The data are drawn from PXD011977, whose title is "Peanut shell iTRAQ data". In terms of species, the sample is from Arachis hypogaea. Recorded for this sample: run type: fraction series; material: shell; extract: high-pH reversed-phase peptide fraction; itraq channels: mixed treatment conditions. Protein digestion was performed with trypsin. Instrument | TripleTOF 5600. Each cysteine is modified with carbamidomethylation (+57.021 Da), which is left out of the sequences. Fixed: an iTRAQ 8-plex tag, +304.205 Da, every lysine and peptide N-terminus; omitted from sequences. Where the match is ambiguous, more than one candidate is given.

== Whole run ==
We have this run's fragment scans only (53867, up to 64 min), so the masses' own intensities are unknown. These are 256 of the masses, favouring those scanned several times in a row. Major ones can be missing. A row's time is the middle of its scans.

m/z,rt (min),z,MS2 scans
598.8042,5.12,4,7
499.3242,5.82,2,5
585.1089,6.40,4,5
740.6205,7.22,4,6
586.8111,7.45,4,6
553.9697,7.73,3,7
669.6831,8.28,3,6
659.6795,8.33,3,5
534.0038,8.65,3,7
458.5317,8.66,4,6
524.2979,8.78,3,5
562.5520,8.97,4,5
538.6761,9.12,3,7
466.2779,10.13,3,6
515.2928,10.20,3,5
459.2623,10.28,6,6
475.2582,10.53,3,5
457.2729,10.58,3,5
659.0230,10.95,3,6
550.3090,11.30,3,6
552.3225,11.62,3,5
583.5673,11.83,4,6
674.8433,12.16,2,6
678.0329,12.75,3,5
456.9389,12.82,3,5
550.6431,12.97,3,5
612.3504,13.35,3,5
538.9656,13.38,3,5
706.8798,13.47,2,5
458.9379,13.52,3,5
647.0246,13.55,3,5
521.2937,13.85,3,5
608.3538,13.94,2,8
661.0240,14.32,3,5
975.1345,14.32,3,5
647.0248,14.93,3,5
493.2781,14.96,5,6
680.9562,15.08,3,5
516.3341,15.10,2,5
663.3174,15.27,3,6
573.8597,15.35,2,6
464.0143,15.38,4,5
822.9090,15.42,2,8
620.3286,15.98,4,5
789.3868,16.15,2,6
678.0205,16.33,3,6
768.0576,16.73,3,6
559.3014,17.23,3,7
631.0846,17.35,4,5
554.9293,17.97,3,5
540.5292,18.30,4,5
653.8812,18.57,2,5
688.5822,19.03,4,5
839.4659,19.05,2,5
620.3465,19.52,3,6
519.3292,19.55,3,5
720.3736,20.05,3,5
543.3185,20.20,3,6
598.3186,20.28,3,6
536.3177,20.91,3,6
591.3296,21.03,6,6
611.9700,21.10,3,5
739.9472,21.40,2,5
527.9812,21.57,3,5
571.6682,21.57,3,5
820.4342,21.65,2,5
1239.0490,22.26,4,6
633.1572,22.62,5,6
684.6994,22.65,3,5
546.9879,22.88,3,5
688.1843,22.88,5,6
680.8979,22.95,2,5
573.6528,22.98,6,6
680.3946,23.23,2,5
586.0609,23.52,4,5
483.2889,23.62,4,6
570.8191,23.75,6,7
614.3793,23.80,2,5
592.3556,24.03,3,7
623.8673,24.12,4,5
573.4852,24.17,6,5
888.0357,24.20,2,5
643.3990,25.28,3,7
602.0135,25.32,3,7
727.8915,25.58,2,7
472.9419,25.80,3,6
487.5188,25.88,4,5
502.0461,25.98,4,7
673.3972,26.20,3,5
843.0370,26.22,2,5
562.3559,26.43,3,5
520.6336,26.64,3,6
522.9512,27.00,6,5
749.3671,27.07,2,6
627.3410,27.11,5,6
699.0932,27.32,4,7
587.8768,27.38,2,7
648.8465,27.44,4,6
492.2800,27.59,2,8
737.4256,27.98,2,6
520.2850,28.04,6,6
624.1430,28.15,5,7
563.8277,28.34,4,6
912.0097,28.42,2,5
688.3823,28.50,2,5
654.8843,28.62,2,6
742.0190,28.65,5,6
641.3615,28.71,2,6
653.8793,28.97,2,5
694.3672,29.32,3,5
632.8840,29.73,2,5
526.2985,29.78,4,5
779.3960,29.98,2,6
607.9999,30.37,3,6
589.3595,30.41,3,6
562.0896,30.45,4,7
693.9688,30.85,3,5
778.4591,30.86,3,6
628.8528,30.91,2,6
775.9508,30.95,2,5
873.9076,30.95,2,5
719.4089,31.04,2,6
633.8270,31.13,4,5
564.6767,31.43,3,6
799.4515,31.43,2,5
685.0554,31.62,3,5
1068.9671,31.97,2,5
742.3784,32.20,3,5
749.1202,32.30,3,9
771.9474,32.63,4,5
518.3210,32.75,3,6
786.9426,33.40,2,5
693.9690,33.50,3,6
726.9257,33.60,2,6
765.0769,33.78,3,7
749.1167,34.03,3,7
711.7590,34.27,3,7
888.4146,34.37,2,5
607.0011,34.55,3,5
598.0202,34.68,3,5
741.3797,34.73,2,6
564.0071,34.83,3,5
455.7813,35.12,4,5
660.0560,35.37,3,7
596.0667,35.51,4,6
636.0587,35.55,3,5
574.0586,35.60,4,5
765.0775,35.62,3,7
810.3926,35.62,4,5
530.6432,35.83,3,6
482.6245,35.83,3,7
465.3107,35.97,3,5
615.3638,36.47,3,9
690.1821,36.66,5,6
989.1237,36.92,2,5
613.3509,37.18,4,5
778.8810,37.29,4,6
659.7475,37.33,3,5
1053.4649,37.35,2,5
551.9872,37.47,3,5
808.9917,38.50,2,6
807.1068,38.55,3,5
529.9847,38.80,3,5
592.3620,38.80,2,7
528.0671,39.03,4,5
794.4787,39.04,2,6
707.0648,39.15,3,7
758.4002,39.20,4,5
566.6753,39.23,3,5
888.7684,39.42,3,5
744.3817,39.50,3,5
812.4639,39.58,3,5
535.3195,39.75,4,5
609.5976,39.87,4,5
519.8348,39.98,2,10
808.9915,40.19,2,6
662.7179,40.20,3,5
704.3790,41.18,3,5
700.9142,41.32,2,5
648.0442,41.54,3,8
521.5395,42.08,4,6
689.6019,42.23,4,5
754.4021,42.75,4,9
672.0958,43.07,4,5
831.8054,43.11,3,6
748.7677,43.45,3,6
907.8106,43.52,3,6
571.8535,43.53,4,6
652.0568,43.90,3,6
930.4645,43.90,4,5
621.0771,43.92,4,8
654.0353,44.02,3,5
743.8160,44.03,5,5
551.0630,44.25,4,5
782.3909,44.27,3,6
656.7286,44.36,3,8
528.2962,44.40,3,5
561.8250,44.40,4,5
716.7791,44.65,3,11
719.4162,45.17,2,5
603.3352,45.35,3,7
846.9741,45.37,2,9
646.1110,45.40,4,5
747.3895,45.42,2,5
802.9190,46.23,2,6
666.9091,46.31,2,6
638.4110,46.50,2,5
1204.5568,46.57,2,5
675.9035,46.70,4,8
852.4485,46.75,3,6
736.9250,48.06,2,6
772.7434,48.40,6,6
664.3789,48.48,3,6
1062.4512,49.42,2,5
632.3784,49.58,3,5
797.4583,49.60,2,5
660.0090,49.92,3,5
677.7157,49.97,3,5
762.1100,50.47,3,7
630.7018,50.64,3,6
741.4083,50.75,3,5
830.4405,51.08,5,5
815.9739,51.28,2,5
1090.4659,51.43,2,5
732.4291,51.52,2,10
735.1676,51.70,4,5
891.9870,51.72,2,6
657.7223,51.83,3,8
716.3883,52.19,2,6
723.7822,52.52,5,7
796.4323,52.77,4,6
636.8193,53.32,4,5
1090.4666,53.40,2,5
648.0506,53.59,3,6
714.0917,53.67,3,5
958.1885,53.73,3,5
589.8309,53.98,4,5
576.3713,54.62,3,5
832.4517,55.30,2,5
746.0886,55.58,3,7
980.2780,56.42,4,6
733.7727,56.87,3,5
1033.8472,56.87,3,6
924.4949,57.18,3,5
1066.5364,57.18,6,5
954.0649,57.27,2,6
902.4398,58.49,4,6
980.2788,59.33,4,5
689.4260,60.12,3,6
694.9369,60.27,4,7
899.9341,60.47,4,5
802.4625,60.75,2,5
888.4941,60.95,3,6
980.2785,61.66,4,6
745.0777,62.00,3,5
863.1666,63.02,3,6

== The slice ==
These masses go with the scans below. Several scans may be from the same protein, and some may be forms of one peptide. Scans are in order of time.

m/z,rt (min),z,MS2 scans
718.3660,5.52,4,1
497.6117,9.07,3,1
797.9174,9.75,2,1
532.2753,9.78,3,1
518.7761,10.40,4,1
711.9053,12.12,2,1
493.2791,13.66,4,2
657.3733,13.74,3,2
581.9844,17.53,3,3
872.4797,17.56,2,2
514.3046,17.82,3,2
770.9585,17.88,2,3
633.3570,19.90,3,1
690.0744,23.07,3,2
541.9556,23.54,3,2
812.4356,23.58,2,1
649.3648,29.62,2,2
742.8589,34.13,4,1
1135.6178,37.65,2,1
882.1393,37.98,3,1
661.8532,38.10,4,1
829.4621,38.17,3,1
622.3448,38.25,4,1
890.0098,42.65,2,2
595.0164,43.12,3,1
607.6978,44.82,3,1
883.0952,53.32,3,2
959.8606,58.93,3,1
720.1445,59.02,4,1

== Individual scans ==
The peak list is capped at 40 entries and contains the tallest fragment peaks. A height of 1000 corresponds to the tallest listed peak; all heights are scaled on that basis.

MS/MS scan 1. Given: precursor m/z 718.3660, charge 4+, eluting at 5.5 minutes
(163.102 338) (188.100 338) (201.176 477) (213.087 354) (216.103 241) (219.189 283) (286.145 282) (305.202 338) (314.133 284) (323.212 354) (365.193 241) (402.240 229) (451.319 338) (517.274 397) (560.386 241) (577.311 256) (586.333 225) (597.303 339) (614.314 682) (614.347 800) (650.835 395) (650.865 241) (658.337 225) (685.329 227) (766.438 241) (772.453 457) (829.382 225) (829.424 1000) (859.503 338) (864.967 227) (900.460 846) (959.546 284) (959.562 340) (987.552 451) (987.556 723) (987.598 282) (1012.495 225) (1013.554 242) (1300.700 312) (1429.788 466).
Ranking:
1) RVPDSQPSEQTAGANQANTPDVQR (very likely, 90%)
Source protein: Peroxisomal membrane protein PEX14 (Ahy_A09g046426, A0A445BPS1)
Fragment annotation:
213.087,int(PD)
314.133,int(PSE)
402.240,y3
517.274,y4
560.386,b2
577.311,b8-H2O^2
586.333,b8^2
597.303,y5-NH3
614.314,y5
650.835,b9^2
772.453,b4
829.424,y7
859.503,b5
900.460,y8
959.562,a6
987.552,b6
1012.495,b17-H2O^2
1300.700,b9

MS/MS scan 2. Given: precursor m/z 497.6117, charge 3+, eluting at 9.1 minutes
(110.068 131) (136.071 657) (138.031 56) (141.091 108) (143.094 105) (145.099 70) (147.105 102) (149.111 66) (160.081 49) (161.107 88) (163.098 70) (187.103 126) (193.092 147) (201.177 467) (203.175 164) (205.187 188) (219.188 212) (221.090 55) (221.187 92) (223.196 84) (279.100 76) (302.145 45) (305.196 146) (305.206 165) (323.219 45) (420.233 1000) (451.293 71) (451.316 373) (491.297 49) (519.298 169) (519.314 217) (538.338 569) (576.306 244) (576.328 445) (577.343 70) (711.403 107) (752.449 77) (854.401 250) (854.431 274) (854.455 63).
Ranking:
1) DVGYDVSK (near certain, 98%)
Source protein: Lipocalin/cytosolic fatty-acid binding domain-containing protein (Ahy_A01g001344, A0A445EMX2)
Fragment annotation:
420.233,b1
451.316,y1
519.314,b2
576.328,b3
752.449,y4
854.431,b5

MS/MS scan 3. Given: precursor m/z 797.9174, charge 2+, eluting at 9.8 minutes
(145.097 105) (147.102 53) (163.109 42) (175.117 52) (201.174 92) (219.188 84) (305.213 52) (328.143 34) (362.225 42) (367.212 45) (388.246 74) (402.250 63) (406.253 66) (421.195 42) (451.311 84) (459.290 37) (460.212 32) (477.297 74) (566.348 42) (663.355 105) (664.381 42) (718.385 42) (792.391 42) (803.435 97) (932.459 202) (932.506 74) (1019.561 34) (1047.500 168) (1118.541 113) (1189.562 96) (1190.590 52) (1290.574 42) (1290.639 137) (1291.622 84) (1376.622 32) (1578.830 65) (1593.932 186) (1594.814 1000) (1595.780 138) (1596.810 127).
Ranking:
1) TAAN(deam)EAAQMGIGR (near certain, 99%)
Source protein: Eukaryotic translation initiation factor isoform 4E (eIF(iso)4E, A0A445AGS0)
Fragment annotation:
175.117,y1
305.213,intact tag
402.250,y4
406.253,b1
459.290,b2-H2O
477.297,b2
663.355,b4
792.391,b5
803.435,y8
932.459,y9
1047.500,y10
1118.541,y11
1189.562,y12
1594.814,precursor

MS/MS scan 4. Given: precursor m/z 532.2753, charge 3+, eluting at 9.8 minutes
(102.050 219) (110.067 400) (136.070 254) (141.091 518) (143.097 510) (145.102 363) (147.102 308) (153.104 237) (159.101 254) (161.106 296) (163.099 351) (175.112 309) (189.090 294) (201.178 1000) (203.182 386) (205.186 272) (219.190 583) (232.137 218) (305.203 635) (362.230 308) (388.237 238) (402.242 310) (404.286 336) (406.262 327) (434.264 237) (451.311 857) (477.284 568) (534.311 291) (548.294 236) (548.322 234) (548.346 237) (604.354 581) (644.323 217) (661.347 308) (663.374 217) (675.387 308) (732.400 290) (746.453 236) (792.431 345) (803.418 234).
The same neutral mass as scan 3, at another charge and at about the same time. Recurring here: scan 3's b1, y4 and y8.
Ranking:
1) TAAN(deam)EAAQMGIGR (toss-up, 50%)
Source protein: Eukaryotic translation initiation factor isoform 4E (eIF(iso)4E, A0A445AGS0), if the peptide is right
Fragment annotation:
232.137,y2
402.242,y4
406.262,b1
644.323,y6-NH3
661.347,y6
663.374,b4
803.418,y8

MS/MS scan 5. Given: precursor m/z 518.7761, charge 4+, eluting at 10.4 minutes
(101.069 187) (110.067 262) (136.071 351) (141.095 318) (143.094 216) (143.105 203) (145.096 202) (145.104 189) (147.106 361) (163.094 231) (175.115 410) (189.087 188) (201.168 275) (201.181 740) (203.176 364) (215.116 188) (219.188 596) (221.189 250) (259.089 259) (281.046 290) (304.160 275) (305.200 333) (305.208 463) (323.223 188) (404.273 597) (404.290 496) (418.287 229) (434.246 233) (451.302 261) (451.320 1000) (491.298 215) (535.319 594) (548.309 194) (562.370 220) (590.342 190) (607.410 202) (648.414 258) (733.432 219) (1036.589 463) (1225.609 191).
Ranking:
1) VMIQAADSDDDKR (very likely, 90%)
Source protein: Peroxisomal adenine nucleotide carrier (Ahy_B09g100083, A0A444XWS1)
Fragment annotation:
101.069,immonium Q
404.273,b1
535.319,b2
607.410,y2
648.414,b3
1225.609,y8

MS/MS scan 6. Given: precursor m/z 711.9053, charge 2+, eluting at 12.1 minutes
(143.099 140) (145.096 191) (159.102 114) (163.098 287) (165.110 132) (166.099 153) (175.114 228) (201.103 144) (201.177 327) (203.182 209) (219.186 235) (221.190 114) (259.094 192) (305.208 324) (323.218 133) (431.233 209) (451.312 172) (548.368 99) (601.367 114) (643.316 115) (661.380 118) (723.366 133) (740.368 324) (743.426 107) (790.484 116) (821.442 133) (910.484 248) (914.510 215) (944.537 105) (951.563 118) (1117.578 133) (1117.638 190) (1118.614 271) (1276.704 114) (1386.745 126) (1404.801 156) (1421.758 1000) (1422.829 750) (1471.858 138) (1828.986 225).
Ranking: no confident match

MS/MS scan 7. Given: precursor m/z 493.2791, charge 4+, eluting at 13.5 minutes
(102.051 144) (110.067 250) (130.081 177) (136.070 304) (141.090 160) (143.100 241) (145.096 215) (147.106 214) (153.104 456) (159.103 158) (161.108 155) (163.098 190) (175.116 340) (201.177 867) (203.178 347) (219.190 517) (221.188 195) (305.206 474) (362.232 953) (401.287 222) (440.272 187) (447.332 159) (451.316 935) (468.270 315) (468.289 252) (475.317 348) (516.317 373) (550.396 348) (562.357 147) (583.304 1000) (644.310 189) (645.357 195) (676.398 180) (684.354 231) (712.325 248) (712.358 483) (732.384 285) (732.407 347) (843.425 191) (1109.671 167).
Ranking:
1) GLSDKESEDLIR (toss-up, 50%)
2) GISDKESEDLIR (toss-up, 50%)
Source protein: Hcy-binding domain-containing protein (Ahy_A06g026462, A0A445CKI1)
Fragment annotation (first sequence):
175.116,y1
362.232,b1
401.287,y3
475.317,b2
516.317,y4
562.357,b3
645.357,y5
732.384,y6
843.425,y7-H2O
1109.671,b5

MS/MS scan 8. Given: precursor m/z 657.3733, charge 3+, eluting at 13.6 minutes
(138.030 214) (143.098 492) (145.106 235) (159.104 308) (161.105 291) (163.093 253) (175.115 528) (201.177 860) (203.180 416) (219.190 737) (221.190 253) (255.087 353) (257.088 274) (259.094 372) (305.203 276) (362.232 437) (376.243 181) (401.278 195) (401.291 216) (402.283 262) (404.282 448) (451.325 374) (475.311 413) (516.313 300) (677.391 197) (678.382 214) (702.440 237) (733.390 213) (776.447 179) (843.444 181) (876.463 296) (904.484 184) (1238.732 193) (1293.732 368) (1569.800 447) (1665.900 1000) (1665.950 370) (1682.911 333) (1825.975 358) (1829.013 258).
Ranking:
1) GLSDKESEDLIR (toss-up, 50%)
2) GISDKESEDLIR (toss-up, 50%)
Source protein: Hcy-binding domain-containing protein (Ahy_A06g026462, A0A445CKI1)
Fragment annotation (first sequence):
362.232,b1
401.291,y3
475.311,b2
516.313,y4
1238.732,b6
1293.732,y8
1569.800,b9
1665.900,b10-NH3
1682.911,b10

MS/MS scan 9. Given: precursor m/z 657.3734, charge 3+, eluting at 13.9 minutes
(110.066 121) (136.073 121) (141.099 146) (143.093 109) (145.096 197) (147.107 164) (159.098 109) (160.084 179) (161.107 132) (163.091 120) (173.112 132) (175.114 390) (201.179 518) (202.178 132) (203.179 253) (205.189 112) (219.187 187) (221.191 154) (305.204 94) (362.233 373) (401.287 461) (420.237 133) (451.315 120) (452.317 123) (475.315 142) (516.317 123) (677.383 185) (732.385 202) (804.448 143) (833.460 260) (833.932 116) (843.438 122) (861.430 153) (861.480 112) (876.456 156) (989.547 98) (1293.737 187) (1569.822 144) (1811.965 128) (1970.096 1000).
Ranking:
1) GLSDKESEDLIR (toss-up, 50%)
2) GISDKESEDLIR (toss-up, 50%)
Source protein: Hcy-binding domain-containing protein (Ahy_A06g026462, A0A445CKI1)
Fragment annotation (first sequence):
362.233,b1
401.287,y3
475.315,b2
516.317,y4
677.383,b4
732.385,y6
861.430,y7
1293.737,y8
1569.822,b9
1970.096,precursor

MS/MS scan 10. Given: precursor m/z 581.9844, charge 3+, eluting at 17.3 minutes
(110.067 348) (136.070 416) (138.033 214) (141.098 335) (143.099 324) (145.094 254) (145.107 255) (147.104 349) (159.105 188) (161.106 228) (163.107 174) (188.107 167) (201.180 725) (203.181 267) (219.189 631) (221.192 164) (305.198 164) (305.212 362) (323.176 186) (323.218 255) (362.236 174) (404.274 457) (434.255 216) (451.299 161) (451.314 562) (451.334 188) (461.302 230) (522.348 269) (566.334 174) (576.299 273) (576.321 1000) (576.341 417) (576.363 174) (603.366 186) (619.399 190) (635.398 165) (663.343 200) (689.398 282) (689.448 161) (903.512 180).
Ranking:
1) VGDIMTEENK (very likely, 90%)
Source protein: CBS domain-containing protein (Ahy_B07g087366, A0A444YBV0)
Fragment annotation:
305.212,intact tag
404.274,b1
451.314,y1
461.302,b2
576.299,precursor-NH3^3
576.321,b3

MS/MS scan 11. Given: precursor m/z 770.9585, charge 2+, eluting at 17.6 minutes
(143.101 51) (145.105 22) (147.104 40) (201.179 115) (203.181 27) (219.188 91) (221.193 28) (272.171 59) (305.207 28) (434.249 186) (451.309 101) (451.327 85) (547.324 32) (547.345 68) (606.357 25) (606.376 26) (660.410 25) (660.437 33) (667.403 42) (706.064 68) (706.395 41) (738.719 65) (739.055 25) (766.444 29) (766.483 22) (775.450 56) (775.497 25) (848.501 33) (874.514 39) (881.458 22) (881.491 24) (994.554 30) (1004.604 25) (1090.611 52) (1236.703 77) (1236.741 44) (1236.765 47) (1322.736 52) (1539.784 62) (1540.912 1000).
Ranking:
1) EIIDVTDK (near certain, 98%)
Source protein: Eukaryotic translation initiation factor isoform 4E (eIF(iso)4E, A0A445AGS0)
Fragment annotation:
434.249,b1
451.327,y1
547.345,b2
660.437,b3
667.403,y3
775.450,b4
874.514,b5
881.491,y5
994.554,y6
1090.611,b7
1540.912,precursor

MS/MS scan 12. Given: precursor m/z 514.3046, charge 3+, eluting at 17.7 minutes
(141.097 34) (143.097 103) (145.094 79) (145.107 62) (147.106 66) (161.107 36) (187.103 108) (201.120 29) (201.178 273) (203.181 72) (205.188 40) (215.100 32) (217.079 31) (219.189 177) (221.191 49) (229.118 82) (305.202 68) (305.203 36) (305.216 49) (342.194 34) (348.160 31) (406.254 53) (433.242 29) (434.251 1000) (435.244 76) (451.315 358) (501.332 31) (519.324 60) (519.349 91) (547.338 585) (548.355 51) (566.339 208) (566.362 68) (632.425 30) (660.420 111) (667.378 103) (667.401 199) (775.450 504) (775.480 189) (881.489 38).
Same neutral mass as scan 11, in a different charge state and at about the same time. The peaks in common include that scan's b1, b2, b4, y3 and y5.
Ranking:
1) EIIDVTDK (near certain, 99%)
Source protein: Eukaryotic translation initiation factor isoform 4E (eIF(iso)4E, A0A445AGS0)
Fragment annotation:
217.079,int(TD)
229.118,int(ID)
406.254,a1
434.251,b1
451.315,y1
519.349,a2
547.338,b2
566.339,y2
632.425,a3
660.420,b3
667.401,y3
775.450,b4
881.489,y5

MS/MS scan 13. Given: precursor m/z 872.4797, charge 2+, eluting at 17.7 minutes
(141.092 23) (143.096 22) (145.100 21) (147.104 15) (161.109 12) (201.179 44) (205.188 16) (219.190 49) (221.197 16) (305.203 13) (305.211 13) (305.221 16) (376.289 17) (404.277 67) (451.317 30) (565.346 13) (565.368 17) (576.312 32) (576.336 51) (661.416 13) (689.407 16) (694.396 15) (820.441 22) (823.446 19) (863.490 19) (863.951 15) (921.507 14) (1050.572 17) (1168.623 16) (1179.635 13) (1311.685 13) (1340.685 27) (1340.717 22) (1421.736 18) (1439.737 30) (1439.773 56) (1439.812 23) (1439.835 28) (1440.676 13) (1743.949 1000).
Ranking:
1) VGDIMTEENK (near certain, 99%)
Source protein: CBS domain-containing protein (Ahy_B07g087366, A0A444YBV0)
Fragment annotation:
305.211,intact tag
376.289,a1
404.277,b1
451.317,y1
565.368,y2
576.336,b3
661.416,a4
689.407,b4
694.396,y3
820.441,b5
823.446,y4
863.951,precursor-NH3^2
921.507,b6
1168.623,y7
1340.685,y9
1743.949,precursor

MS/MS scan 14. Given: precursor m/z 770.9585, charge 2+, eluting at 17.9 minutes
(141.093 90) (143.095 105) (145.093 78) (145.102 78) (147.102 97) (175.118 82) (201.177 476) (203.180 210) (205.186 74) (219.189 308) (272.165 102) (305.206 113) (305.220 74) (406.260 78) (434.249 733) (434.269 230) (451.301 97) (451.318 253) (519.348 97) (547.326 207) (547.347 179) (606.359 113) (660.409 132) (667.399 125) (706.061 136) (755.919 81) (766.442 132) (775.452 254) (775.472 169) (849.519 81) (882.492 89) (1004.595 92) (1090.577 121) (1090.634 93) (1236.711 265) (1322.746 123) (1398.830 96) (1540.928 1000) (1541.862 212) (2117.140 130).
The same precursor as scan 11 and at about the same time. The peaks in common include that scan's b1, b2, b4, y1 and y3.
Ranking:
1) EIIDVTDK (very likely, 95%)
Source protein: Eukaryotic translation initiation factor isoform 4E (eIF(iso)4E, A0A445AGS0)
Fragment annotation:
406.260,a1
434.249,b1
451.318,y1
519.348,a2
547.347,b2
667.399,y3
775.452,b4
1090.577,b7
1090.634,y7-NH3

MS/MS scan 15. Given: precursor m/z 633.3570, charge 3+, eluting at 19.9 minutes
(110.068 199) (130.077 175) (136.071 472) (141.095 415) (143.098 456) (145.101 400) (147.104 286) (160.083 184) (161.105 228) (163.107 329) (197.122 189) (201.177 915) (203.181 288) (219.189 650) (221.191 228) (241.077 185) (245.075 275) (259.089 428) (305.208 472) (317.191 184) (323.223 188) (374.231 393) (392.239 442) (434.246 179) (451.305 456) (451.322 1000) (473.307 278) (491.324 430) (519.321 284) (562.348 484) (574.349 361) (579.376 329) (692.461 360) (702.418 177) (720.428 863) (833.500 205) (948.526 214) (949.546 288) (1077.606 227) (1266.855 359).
Ranking:
1) SVTQLDEEIQK (near certain, 99%)
Source protein: GB1/RHD3-type G domain-containing protein (Ahy_B06g079927, A0A444YGJ7)
Fragment annotation:
392.239,b1
451.322,y1
473.307,b2-H2O
562.348,y2-NH3
574.349,b3-H2O
579.376,y2
692.461,y3
702.418,b4-H2O
720.428,b4
833.500,b5
948.526,b6

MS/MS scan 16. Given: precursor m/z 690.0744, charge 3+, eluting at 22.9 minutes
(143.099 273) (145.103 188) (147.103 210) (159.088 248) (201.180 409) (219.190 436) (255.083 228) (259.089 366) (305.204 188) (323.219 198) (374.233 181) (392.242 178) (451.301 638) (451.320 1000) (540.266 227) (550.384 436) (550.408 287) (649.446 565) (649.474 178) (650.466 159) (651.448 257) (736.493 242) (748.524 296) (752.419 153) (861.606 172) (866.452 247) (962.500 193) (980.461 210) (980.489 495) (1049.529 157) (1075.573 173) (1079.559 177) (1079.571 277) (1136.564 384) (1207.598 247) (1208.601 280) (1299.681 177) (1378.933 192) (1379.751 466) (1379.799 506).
Ranking:
1) SMTQNNVGALVVVK (near certain, 99%)
Source protein: CBS domain-containing protein (Ahy_B07g087366, A0A444YBV0)
Fragment annotation:
392.242,b1
451.320,y1
550.384,y2
649.446,y3
748.524,y4
861.606,y5
980.489,b6
1079.559,b7
1136.564,b8
1207.598,b9
1208.601,b9 M+1

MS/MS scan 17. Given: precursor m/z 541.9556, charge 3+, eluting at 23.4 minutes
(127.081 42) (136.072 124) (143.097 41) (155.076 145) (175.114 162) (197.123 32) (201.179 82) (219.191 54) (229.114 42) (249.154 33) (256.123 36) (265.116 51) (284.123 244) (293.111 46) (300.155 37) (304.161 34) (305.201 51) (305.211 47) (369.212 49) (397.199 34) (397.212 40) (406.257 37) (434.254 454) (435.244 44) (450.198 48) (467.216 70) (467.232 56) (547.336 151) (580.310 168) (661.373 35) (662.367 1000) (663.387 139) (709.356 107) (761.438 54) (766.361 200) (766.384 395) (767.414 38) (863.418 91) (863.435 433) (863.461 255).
Ranking:
1) ELDVPGEIYER (near certain, 99%)
Source protein: Vacuolar protein sorting-associated protein (Ahy_A09g046349, A0A445BPN8)
Fragment annotation:
284.123,int(PGE)
293.111,int(YE)
300.155,int(GEI)
304.161,y2
305.211,intact tag
406.257,a1
434.254,b1
450.198,y3-NH3
467.232,y3
547.336,b2
580.310,y4
662.367,b3
709.356,y5
761.438,b4
766.384,y6
863.418,y7

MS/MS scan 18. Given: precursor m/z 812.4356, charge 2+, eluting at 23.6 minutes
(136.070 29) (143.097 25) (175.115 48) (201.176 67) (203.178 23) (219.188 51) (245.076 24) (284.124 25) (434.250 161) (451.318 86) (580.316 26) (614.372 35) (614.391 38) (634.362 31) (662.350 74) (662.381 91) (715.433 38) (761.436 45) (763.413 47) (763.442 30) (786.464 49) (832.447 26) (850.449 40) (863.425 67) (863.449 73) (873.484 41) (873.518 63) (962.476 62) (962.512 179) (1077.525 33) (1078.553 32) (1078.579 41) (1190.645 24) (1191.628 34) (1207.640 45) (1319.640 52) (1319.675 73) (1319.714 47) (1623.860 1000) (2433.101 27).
Same neutral mass as scan 17, at another charge and at about the same time. Recurring here: that scan's b1, b4, y4 and y7.
Ranking:
1) ELDVPGEIYER (near certain, 99%)
Source protein: Vacuolar protein sorting-associated protein (Ahy_A09g046349, A0A445BPN8)
Fragment annotation:
434.250,b1
580.316,y4
634.362,a3
761.436,b4
863.425,y7
962.512,y8
1077.525,y9
1623.860,precursor
Probably co-isolated: ETVESIDEQNLSATYK (3+, m/z 812.44): y1 451.318, y3 715.433, b4 763.413, y4 786.464, b5 850.449, b7 1078.553

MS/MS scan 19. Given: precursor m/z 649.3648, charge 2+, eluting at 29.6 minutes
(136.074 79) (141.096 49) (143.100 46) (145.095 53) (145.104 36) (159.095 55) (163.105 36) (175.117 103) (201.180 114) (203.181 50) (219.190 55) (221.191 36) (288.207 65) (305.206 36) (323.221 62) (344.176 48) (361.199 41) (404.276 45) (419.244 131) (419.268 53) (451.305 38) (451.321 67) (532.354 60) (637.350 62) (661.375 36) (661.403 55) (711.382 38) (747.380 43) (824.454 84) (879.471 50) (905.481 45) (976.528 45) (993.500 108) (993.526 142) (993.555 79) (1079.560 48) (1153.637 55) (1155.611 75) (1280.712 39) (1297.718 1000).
Ranking:
1) NLEYIWR (likely, 75%)
Source protein: Alpha-mannosidase (Ahy_A10g047800, A0A445B3J8), if the peptide is right
Fragment annotation:
136.074,immonium Y
175.117,y1
344.176,y2-NH3
361.199,y2
637.350,y4
661.375,b3
824.454,b4
879.471,y6
1297.718,precursor

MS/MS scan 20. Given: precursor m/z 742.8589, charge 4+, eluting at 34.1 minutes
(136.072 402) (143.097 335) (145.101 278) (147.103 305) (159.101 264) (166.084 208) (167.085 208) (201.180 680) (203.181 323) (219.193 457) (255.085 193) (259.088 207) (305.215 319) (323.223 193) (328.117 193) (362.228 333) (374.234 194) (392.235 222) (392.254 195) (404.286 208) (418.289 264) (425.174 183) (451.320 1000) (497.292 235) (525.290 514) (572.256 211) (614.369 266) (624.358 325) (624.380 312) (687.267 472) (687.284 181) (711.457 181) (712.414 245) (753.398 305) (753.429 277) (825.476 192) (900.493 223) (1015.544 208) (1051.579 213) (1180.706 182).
Ranking:
1) GYVEFDESPPDDFDPENPYK (very likely, 90%)
Source protein: NADH dehydrogenase [ubiquinone] 1 beta subcomplex subunit 10-B (Ahy_A05g023038, A0A445D291)
Fragment annotation:
136.072,immonium Y
362.228,b1
451.320,y1
497.292,a2
525.290,b2
614.369,y2
624.358,b3
753.398,b4
825.476,y4
900.493,b5
1051.579,y6

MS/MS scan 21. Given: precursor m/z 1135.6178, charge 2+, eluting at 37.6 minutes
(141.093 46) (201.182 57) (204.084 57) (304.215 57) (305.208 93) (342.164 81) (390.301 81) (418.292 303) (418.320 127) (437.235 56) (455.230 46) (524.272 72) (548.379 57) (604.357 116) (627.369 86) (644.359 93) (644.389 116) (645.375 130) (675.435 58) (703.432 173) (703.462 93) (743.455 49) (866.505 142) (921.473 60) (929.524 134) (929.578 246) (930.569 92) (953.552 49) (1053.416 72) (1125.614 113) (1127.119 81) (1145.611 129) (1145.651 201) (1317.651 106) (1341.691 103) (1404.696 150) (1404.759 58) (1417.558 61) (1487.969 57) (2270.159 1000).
Ranking:
1) IWVYSGDTDSVVPVTATR (very likely, 90%)
Source protein: Carboxypeptidase (Ahy_A09g041493, A0A445BD24)
Fragment annotation:
390.301,a1
418.292,b1
703.432,b3
743.455,y7
866.505,b4
929.524,y9
953.552,b5
1145.611,y11
1317.651,y13
1404.696,y14

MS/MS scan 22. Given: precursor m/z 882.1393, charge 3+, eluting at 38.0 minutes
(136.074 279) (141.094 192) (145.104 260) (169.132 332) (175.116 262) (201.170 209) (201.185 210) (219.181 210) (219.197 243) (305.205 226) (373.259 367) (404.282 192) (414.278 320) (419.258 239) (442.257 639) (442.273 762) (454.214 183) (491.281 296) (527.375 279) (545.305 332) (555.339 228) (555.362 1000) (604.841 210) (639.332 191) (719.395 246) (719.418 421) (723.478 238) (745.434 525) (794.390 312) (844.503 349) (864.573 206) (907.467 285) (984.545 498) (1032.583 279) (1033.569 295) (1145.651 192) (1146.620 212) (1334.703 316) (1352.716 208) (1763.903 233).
Ranking:
1) HIPVINDDSGM(ox)IGMVSIGDVVR (very likely, 95%)
Source protein: CBS domain-containing protein (Ahy_B07g087366, A0A444YBV0)
Fragment annotation:
175.116,y1
373.259,y3
414.278,a1
442.273,b1
527.375,a2
545.305,y5
555.362,b2
604.841,b8^2
639.332,b9-H2O^2
745.434,y7
844.503,y8
864.573,b5
1145.651,y11
1334.703,b10-H2O
1352.716,b10

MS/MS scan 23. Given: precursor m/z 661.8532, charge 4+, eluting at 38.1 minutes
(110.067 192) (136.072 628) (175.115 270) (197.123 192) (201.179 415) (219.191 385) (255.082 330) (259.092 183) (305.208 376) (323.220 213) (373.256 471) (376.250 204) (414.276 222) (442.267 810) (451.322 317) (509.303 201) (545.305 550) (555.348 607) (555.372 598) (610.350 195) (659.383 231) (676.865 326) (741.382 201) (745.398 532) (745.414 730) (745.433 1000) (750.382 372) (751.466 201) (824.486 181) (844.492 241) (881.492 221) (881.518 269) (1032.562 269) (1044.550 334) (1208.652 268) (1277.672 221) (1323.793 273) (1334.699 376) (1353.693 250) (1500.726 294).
The same neutral mass as scan 22, in a different charge state and at about the same time. Recurring here: that scan's b1, b2, y3, y5 and y8.
Ranking:
1) HIPVINDDSGM(ox)IGMVSIGDVVR (very likely, 95%)
Source protein: CBS domain-containing protein (Ahy_B07g087366, A0A444YBV0)
Fragment annotation:
373.256,y3
414.276,a1
442.267,b1
545.305,y5
555.348,b2
676.865,b10^2
741.382,b11-H2O^2
745.414,y7
750.382,b11^2
751.466,b4
844.492,y8
1032.562,y10
1208.652,b8
1277.672,b9-H2O
1334.699,b10-H2O

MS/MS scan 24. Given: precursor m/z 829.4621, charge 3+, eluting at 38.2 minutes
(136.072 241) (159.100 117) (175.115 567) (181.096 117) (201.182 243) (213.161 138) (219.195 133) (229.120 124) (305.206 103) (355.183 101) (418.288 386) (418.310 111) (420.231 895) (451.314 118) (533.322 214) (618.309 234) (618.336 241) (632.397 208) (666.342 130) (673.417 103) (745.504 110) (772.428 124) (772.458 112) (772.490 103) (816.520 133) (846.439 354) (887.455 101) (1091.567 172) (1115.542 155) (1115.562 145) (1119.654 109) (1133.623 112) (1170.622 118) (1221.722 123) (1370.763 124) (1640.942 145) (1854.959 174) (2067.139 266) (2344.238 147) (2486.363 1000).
Ranking:
1) DIVLALATNRPGDLDSAVADR (very likely, 90%)
Source protein: AAA+ ATPase domain-containing protein (Ahy_B03g067605, A0A445A7B0)
Fragment annotation:
181.096,y3^2
533.322,b2
632.397,b3
816.520,b5
846.439,y8
1115.542,y11
1640.942,b13
2067.139,y20
2486.363,precursor

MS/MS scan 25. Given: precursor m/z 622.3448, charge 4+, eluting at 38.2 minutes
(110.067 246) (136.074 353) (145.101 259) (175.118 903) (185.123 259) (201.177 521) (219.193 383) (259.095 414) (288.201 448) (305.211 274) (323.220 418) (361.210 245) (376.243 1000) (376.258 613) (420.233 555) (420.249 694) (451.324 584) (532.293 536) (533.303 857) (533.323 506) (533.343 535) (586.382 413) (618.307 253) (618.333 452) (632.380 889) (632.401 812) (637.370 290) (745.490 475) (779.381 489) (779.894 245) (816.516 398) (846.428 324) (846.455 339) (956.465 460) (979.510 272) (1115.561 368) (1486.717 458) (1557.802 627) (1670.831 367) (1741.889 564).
The same neutral mass as scan 24, at another charge and at about the same time. Shared peaks include scan 24's b2, b3, b5 and y8.
Ranking:
1) DIVLALATNRPGDLDSAVADR (near certain, 99%)
Source protein: AAA+ ATPase domain-containing protein (Ahy_B03g067605, A0A445A7B0)
Fragment annotation:
175.118,y1
305.211,intact tag
420.233,b1
533.323,b2
618.333,y6
632.401,b3
745.490,b4
779.381,y15^2
816.516,b5
846.428,y8
1486.717,y14
1670.831,y16
1741.889,y17

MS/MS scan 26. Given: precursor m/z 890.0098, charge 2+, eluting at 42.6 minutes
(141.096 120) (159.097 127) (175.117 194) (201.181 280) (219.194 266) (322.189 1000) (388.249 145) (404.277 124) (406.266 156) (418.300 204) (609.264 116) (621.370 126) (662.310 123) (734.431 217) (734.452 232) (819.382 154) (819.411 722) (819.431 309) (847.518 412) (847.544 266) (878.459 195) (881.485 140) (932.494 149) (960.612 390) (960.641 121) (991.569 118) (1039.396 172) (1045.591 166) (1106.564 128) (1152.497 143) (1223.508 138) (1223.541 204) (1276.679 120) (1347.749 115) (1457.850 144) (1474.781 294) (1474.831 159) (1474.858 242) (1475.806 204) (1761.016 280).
Ranking:
1) TNTLLIPLGDDFR (near certain, 99%)
Source protein: Alpha-mannosidase (Ahy_A10g047800, A0A445B3J8)
Fragment annotation:
175.117,y1
322.189,y2
406.266,b1
609.264,y5
734.431,b4
819.411,y7
847.518,b5
881.485,precursor-NH3^2
932.494,y8
960.612,b6

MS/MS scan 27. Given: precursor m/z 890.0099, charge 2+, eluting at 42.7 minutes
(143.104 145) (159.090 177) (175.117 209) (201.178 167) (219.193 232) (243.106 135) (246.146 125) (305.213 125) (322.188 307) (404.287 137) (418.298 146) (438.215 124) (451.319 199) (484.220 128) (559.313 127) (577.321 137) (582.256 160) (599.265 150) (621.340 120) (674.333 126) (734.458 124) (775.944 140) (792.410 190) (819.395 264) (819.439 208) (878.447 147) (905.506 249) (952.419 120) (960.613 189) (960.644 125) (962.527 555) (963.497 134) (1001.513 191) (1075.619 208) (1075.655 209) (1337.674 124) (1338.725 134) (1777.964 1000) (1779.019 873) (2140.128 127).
The same precursor as scan 26 and at about the same time. The peaks in common include scan 26's b6, y1, y2 and y7.
Ranking:
1) TNTLLIPLGDDFR (very likely, 90%)
Source protein: Alpha-mannosidase (Ahy_A10g047800, A0A445B3J8)
Fragment annotation:
175.117,y1
305.213,intact tag
322.188,y2
621.340,b3
819.395,y7
960.613,b6

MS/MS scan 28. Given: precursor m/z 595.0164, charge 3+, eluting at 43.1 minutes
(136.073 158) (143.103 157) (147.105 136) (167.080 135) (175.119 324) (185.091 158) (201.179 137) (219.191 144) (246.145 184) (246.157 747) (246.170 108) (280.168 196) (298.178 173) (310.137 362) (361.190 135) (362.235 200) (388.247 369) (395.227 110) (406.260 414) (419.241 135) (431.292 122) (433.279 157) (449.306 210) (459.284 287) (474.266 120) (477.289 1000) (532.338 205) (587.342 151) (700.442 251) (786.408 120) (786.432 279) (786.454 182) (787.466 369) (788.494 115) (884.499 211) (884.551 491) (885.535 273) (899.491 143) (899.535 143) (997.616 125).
Ranking:
1) TAPPDLPSLLLDAR (near certain, 98%)
Source protein: ATP-dependent Clp protease proteolytic subunit (Ahy_B09g100010, A0A444XVG1)
Fragment annotation:
167.080,int(PS-H2O)
175.119,y1
185.091,int(PS)
246.157,y2
280.168,int(LPS-H2O)
298.178,int(LPS)
310.137,int(PPD)
406.260,b1
449.306,a2
459.284,b2-H2O
474.266,y4
477.289,b2
587.342,y5
700.442,y6
786.432,b5
787.466,y7
997.616,y9

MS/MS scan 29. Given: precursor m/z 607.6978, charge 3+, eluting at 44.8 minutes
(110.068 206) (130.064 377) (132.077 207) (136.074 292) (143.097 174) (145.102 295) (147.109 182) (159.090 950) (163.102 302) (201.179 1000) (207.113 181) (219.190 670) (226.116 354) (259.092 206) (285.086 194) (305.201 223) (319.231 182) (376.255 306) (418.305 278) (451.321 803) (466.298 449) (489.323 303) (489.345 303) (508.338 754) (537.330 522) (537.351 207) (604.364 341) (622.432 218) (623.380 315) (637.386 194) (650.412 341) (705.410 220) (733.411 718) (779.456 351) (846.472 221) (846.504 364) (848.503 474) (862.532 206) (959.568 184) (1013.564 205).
Ranking:
1) ALDELLPQWK (near certain, 99%)
Source protein: Electron transfer flavoprotein-ubiquinone oxidoreductase (Ahy_A08g039039, A0A445BV27)
Fragment annotation:
159.090,immonium W
376.255,b1
451.321,y1
604.364,b3
637.386,y2
705.410,a4
733.411,b4
846.472,b5
959.568,b6

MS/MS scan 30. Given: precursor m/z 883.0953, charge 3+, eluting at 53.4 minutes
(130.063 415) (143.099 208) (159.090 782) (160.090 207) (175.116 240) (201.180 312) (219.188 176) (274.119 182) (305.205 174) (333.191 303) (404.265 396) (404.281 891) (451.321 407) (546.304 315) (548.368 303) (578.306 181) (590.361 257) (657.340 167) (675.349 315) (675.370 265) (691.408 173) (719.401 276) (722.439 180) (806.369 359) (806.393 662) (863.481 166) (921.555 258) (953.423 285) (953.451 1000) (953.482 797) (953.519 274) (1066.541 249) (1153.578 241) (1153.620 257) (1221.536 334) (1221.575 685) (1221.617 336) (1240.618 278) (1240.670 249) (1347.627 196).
Ranking:
1) VWEGSGGEDWSSLFMENVGTR (near certain, 99%)
Source protein: Uncharacterized protein (Ahy_B06g086101, A0A444YWS5)
Fragment annotation:
159.090,immonium W
175.116,y1
274.119,int(WS)
333.191,y3
404.281,b1
546.304,y5
590.361,b2
657.340,y6-H2O
675.349,y6
691.408,a3
719.401,b3
806.393,y7
953.451,y8
1066.541,y9
1153.578,y10
1221.575,b9
1240.618,y11

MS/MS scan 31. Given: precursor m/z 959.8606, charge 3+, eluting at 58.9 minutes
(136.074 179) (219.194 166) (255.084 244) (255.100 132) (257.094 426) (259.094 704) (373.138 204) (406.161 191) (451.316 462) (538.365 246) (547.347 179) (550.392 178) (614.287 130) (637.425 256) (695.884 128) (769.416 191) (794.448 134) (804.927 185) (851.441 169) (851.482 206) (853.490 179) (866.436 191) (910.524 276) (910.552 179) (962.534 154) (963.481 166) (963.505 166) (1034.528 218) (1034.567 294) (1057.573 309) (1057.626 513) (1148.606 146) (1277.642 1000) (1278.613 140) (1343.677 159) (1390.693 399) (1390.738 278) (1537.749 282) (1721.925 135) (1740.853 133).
Ranking:
1) ELSAEEANELFALVFGSEVSK (near certain, 98%)
Source protein: ubiquitinyl hydrolase 1 (Ahy_A05g021852, A0A444YX62)
Fragment annotation:
451.316,y1
547.347,b2
637.425,y3
853.490,y5
910.524,y6
963.505,b6
1034.528,b7
1057.573,y7
1390.693,b10
1537.749,b11

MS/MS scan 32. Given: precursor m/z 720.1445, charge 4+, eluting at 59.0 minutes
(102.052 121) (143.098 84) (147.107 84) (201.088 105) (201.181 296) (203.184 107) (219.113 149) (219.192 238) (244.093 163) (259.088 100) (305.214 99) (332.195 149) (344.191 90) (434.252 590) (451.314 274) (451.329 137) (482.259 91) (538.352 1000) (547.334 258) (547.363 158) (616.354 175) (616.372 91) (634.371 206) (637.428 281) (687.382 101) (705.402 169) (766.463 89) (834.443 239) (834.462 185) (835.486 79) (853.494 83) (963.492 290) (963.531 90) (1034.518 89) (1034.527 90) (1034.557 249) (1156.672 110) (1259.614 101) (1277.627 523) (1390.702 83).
Same neutral mass as scan 31, at another charge and at about the same time. Recurring here: that scan's b2, b6, b7, b10, y1, y3 and y5.
Ranking:
1) ELSAEEANELFALVFGSEVSK (near certain, 99%)
Source protein: ubiquitinyl hydrolase 1 (Ahy_A05g021852, A0A444YX62)
Fragment annotation:
201.088,int(AE)
219.113,int(FA)
244.093,int(NE)
305.214,intact tag
332.195,int(LFA)
434.252,b1
451.314,y1
538.352,y2
547.334,b2
616.354,b3-H2O
634.371,b3
637.428,y3
705.402,b4
766.463,y4
834.443,b5
835.486,y5-H2O
853.494,y5
963.492,b6
1034.527,b7
1156.672,y8
1259.614,b9-H2O
1277.627,b9
1390.702,b10

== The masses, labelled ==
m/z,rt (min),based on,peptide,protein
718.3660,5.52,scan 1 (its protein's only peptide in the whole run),RVPDSQPSEQTAGANQANTPDVQR,Peroxisomal membrane protein PEX14 (A0A445BPS1) (rests on one peptide)
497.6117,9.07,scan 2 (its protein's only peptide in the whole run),DVGYDVSK,Lipocalin/cytosolic fatty-acid binding domain-containing protein (A0A445EMX2) (rests on one peptide)
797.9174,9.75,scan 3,TAAN(deam)EAAQMGIGR,eIF(iso)4E
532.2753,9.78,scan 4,TAAN(deam)EAAQMGIGR (uncertain),"eIF(iso)4E, if the peptide is right"
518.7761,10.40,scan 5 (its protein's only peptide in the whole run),VMIQAADSDDDKR,Peroxisomal adenine nucleotide carrier (A0A444XWS1) (rests on one peptide)
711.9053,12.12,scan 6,no label,-
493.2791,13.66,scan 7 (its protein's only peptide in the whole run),GLSDKESEDLIR (I or L uncertain),Hcy-binding domain-containing protein (A0A445CKI1) (rests on one peptide)
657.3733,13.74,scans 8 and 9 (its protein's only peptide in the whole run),GLSDKESEDLIR (I or L uncertain),Hcy-binding domain-containing protein (A0A445CKI1) (rests on one peptide)
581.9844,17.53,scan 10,VGDIMTEENK,CBS domain-containing protein (A0A444YBV0)
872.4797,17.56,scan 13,VGDIMTEENK,CBS domain-containing protein (A0A444YBV0)
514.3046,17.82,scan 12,EIIDVTDK,eIF(iso)4E
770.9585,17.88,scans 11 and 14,EIIDVTDK,eIF(iso)4E
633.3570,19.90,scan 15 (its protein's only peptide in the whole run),SVTQLDEEIQK,GB1/RHD3-type G domain-containing protein (A0A444YGJ7) (rests on one peptide)
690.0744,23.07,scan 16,SMTQNNVGALVVVK,CBS domain-containing protein (A0A444YBV0)
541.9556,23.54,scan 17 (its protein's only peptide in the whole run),ELDVPGEIYER,Vacuolar protein sorting-associated protein (A0A445BPN8) (rests on one peptide)
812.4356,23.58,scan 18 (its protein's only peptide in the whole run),ELDVPGEIYER,Vacuolar protein sorting-associated protein (A0A445BPN8) (rests on one peptide)
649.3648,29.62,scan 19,NLEYIWR (uncertain),"Alpha-mannosidase (A0A445B3J8), if the peptide is right"
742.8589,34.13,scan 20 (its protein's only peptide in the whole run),GYVEFDESPPDDFDPENPYK,NADH dehydrogenase [ubiquinone] 1 beta subcomplex subunit 10-B (A0A445D291) (rests on one peptide)
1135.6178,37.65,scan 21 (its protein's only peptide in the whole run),IWVYSGDTDSVVPVTATR,Carboxypeptidase (A0A445BD24) (rests on one peptide)
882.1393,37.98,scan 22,HIPVINDDSGM(ox)IGMVSIGDVVR,CBS domain-containing protein (A0A444YBV0)
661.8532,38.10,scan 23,HIPVINDDSGM(ox)IGMVSIGDVVR,CBS domain-containing protein (A0A444YBV0)
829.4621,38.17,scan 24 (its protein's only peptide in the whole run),DIVLALATNRPGDLDSAVADR,AAA+ ATPase domain-containing protein (A0A445A7B0) (rests on one peptide)
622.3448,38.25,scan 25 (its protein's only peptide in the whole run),DIVLALATNRPGDLDSAVADR,AAA+ ATPase domain-containing protein (A0A445A7B0) (rests on one peptide)
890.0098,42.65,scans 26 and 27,TNTLLIPLGDDFR,Alpha-mannosidase (A0A445B3J8)
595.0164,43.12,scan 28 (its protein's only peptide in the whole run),TAPPDLPSLLLDAR,ATP-dependent Clp protease proteolytic subunit (A0A444XVG1) (rests on one peptide)
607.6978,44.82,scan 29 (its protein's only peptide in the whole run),ALDELLPQWK,Electron transfer flavoprotein-ubiquinone oxidoreductase (A0A445BV27) (rests on one peptide)
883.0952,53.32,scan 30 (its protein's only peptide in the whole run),VWEGSGGEDWSSLFMENVGTR,Uncharacterized protein (A0A444YWS5) (rests on one peptide)
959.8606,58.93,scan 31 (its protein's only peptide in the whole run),ELSAEEANELFALVFGSEVSK,ubiquitinyl hydrolase 1 (A0A444YX62) (rests on one peptide)
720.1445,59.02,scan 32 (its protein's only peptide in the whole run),ELSAEEANELFALVFGSEVSK,ubiquitinyl hydrolase 1 (A0A444YX62) (rests on one peptide)

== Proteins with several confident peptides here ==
- Scans 3, 11, 12 and 14: 2 peptides of Eukaryotic translation initiation factor isoform 4E (eIF(iso)4E, A0A445AGS0). These scans cover residues 160-172 and 176-183 of its 203 residues. Scan 4 may belong here too.
- Scans 10, 13, 16, 22 and 23: 3 peptides of CBS domain-containing protein (Ahy_B07g087366, A0A444YBV0). These scans cover residues 86-99, 131-140 and 164-185 of its 206 residues.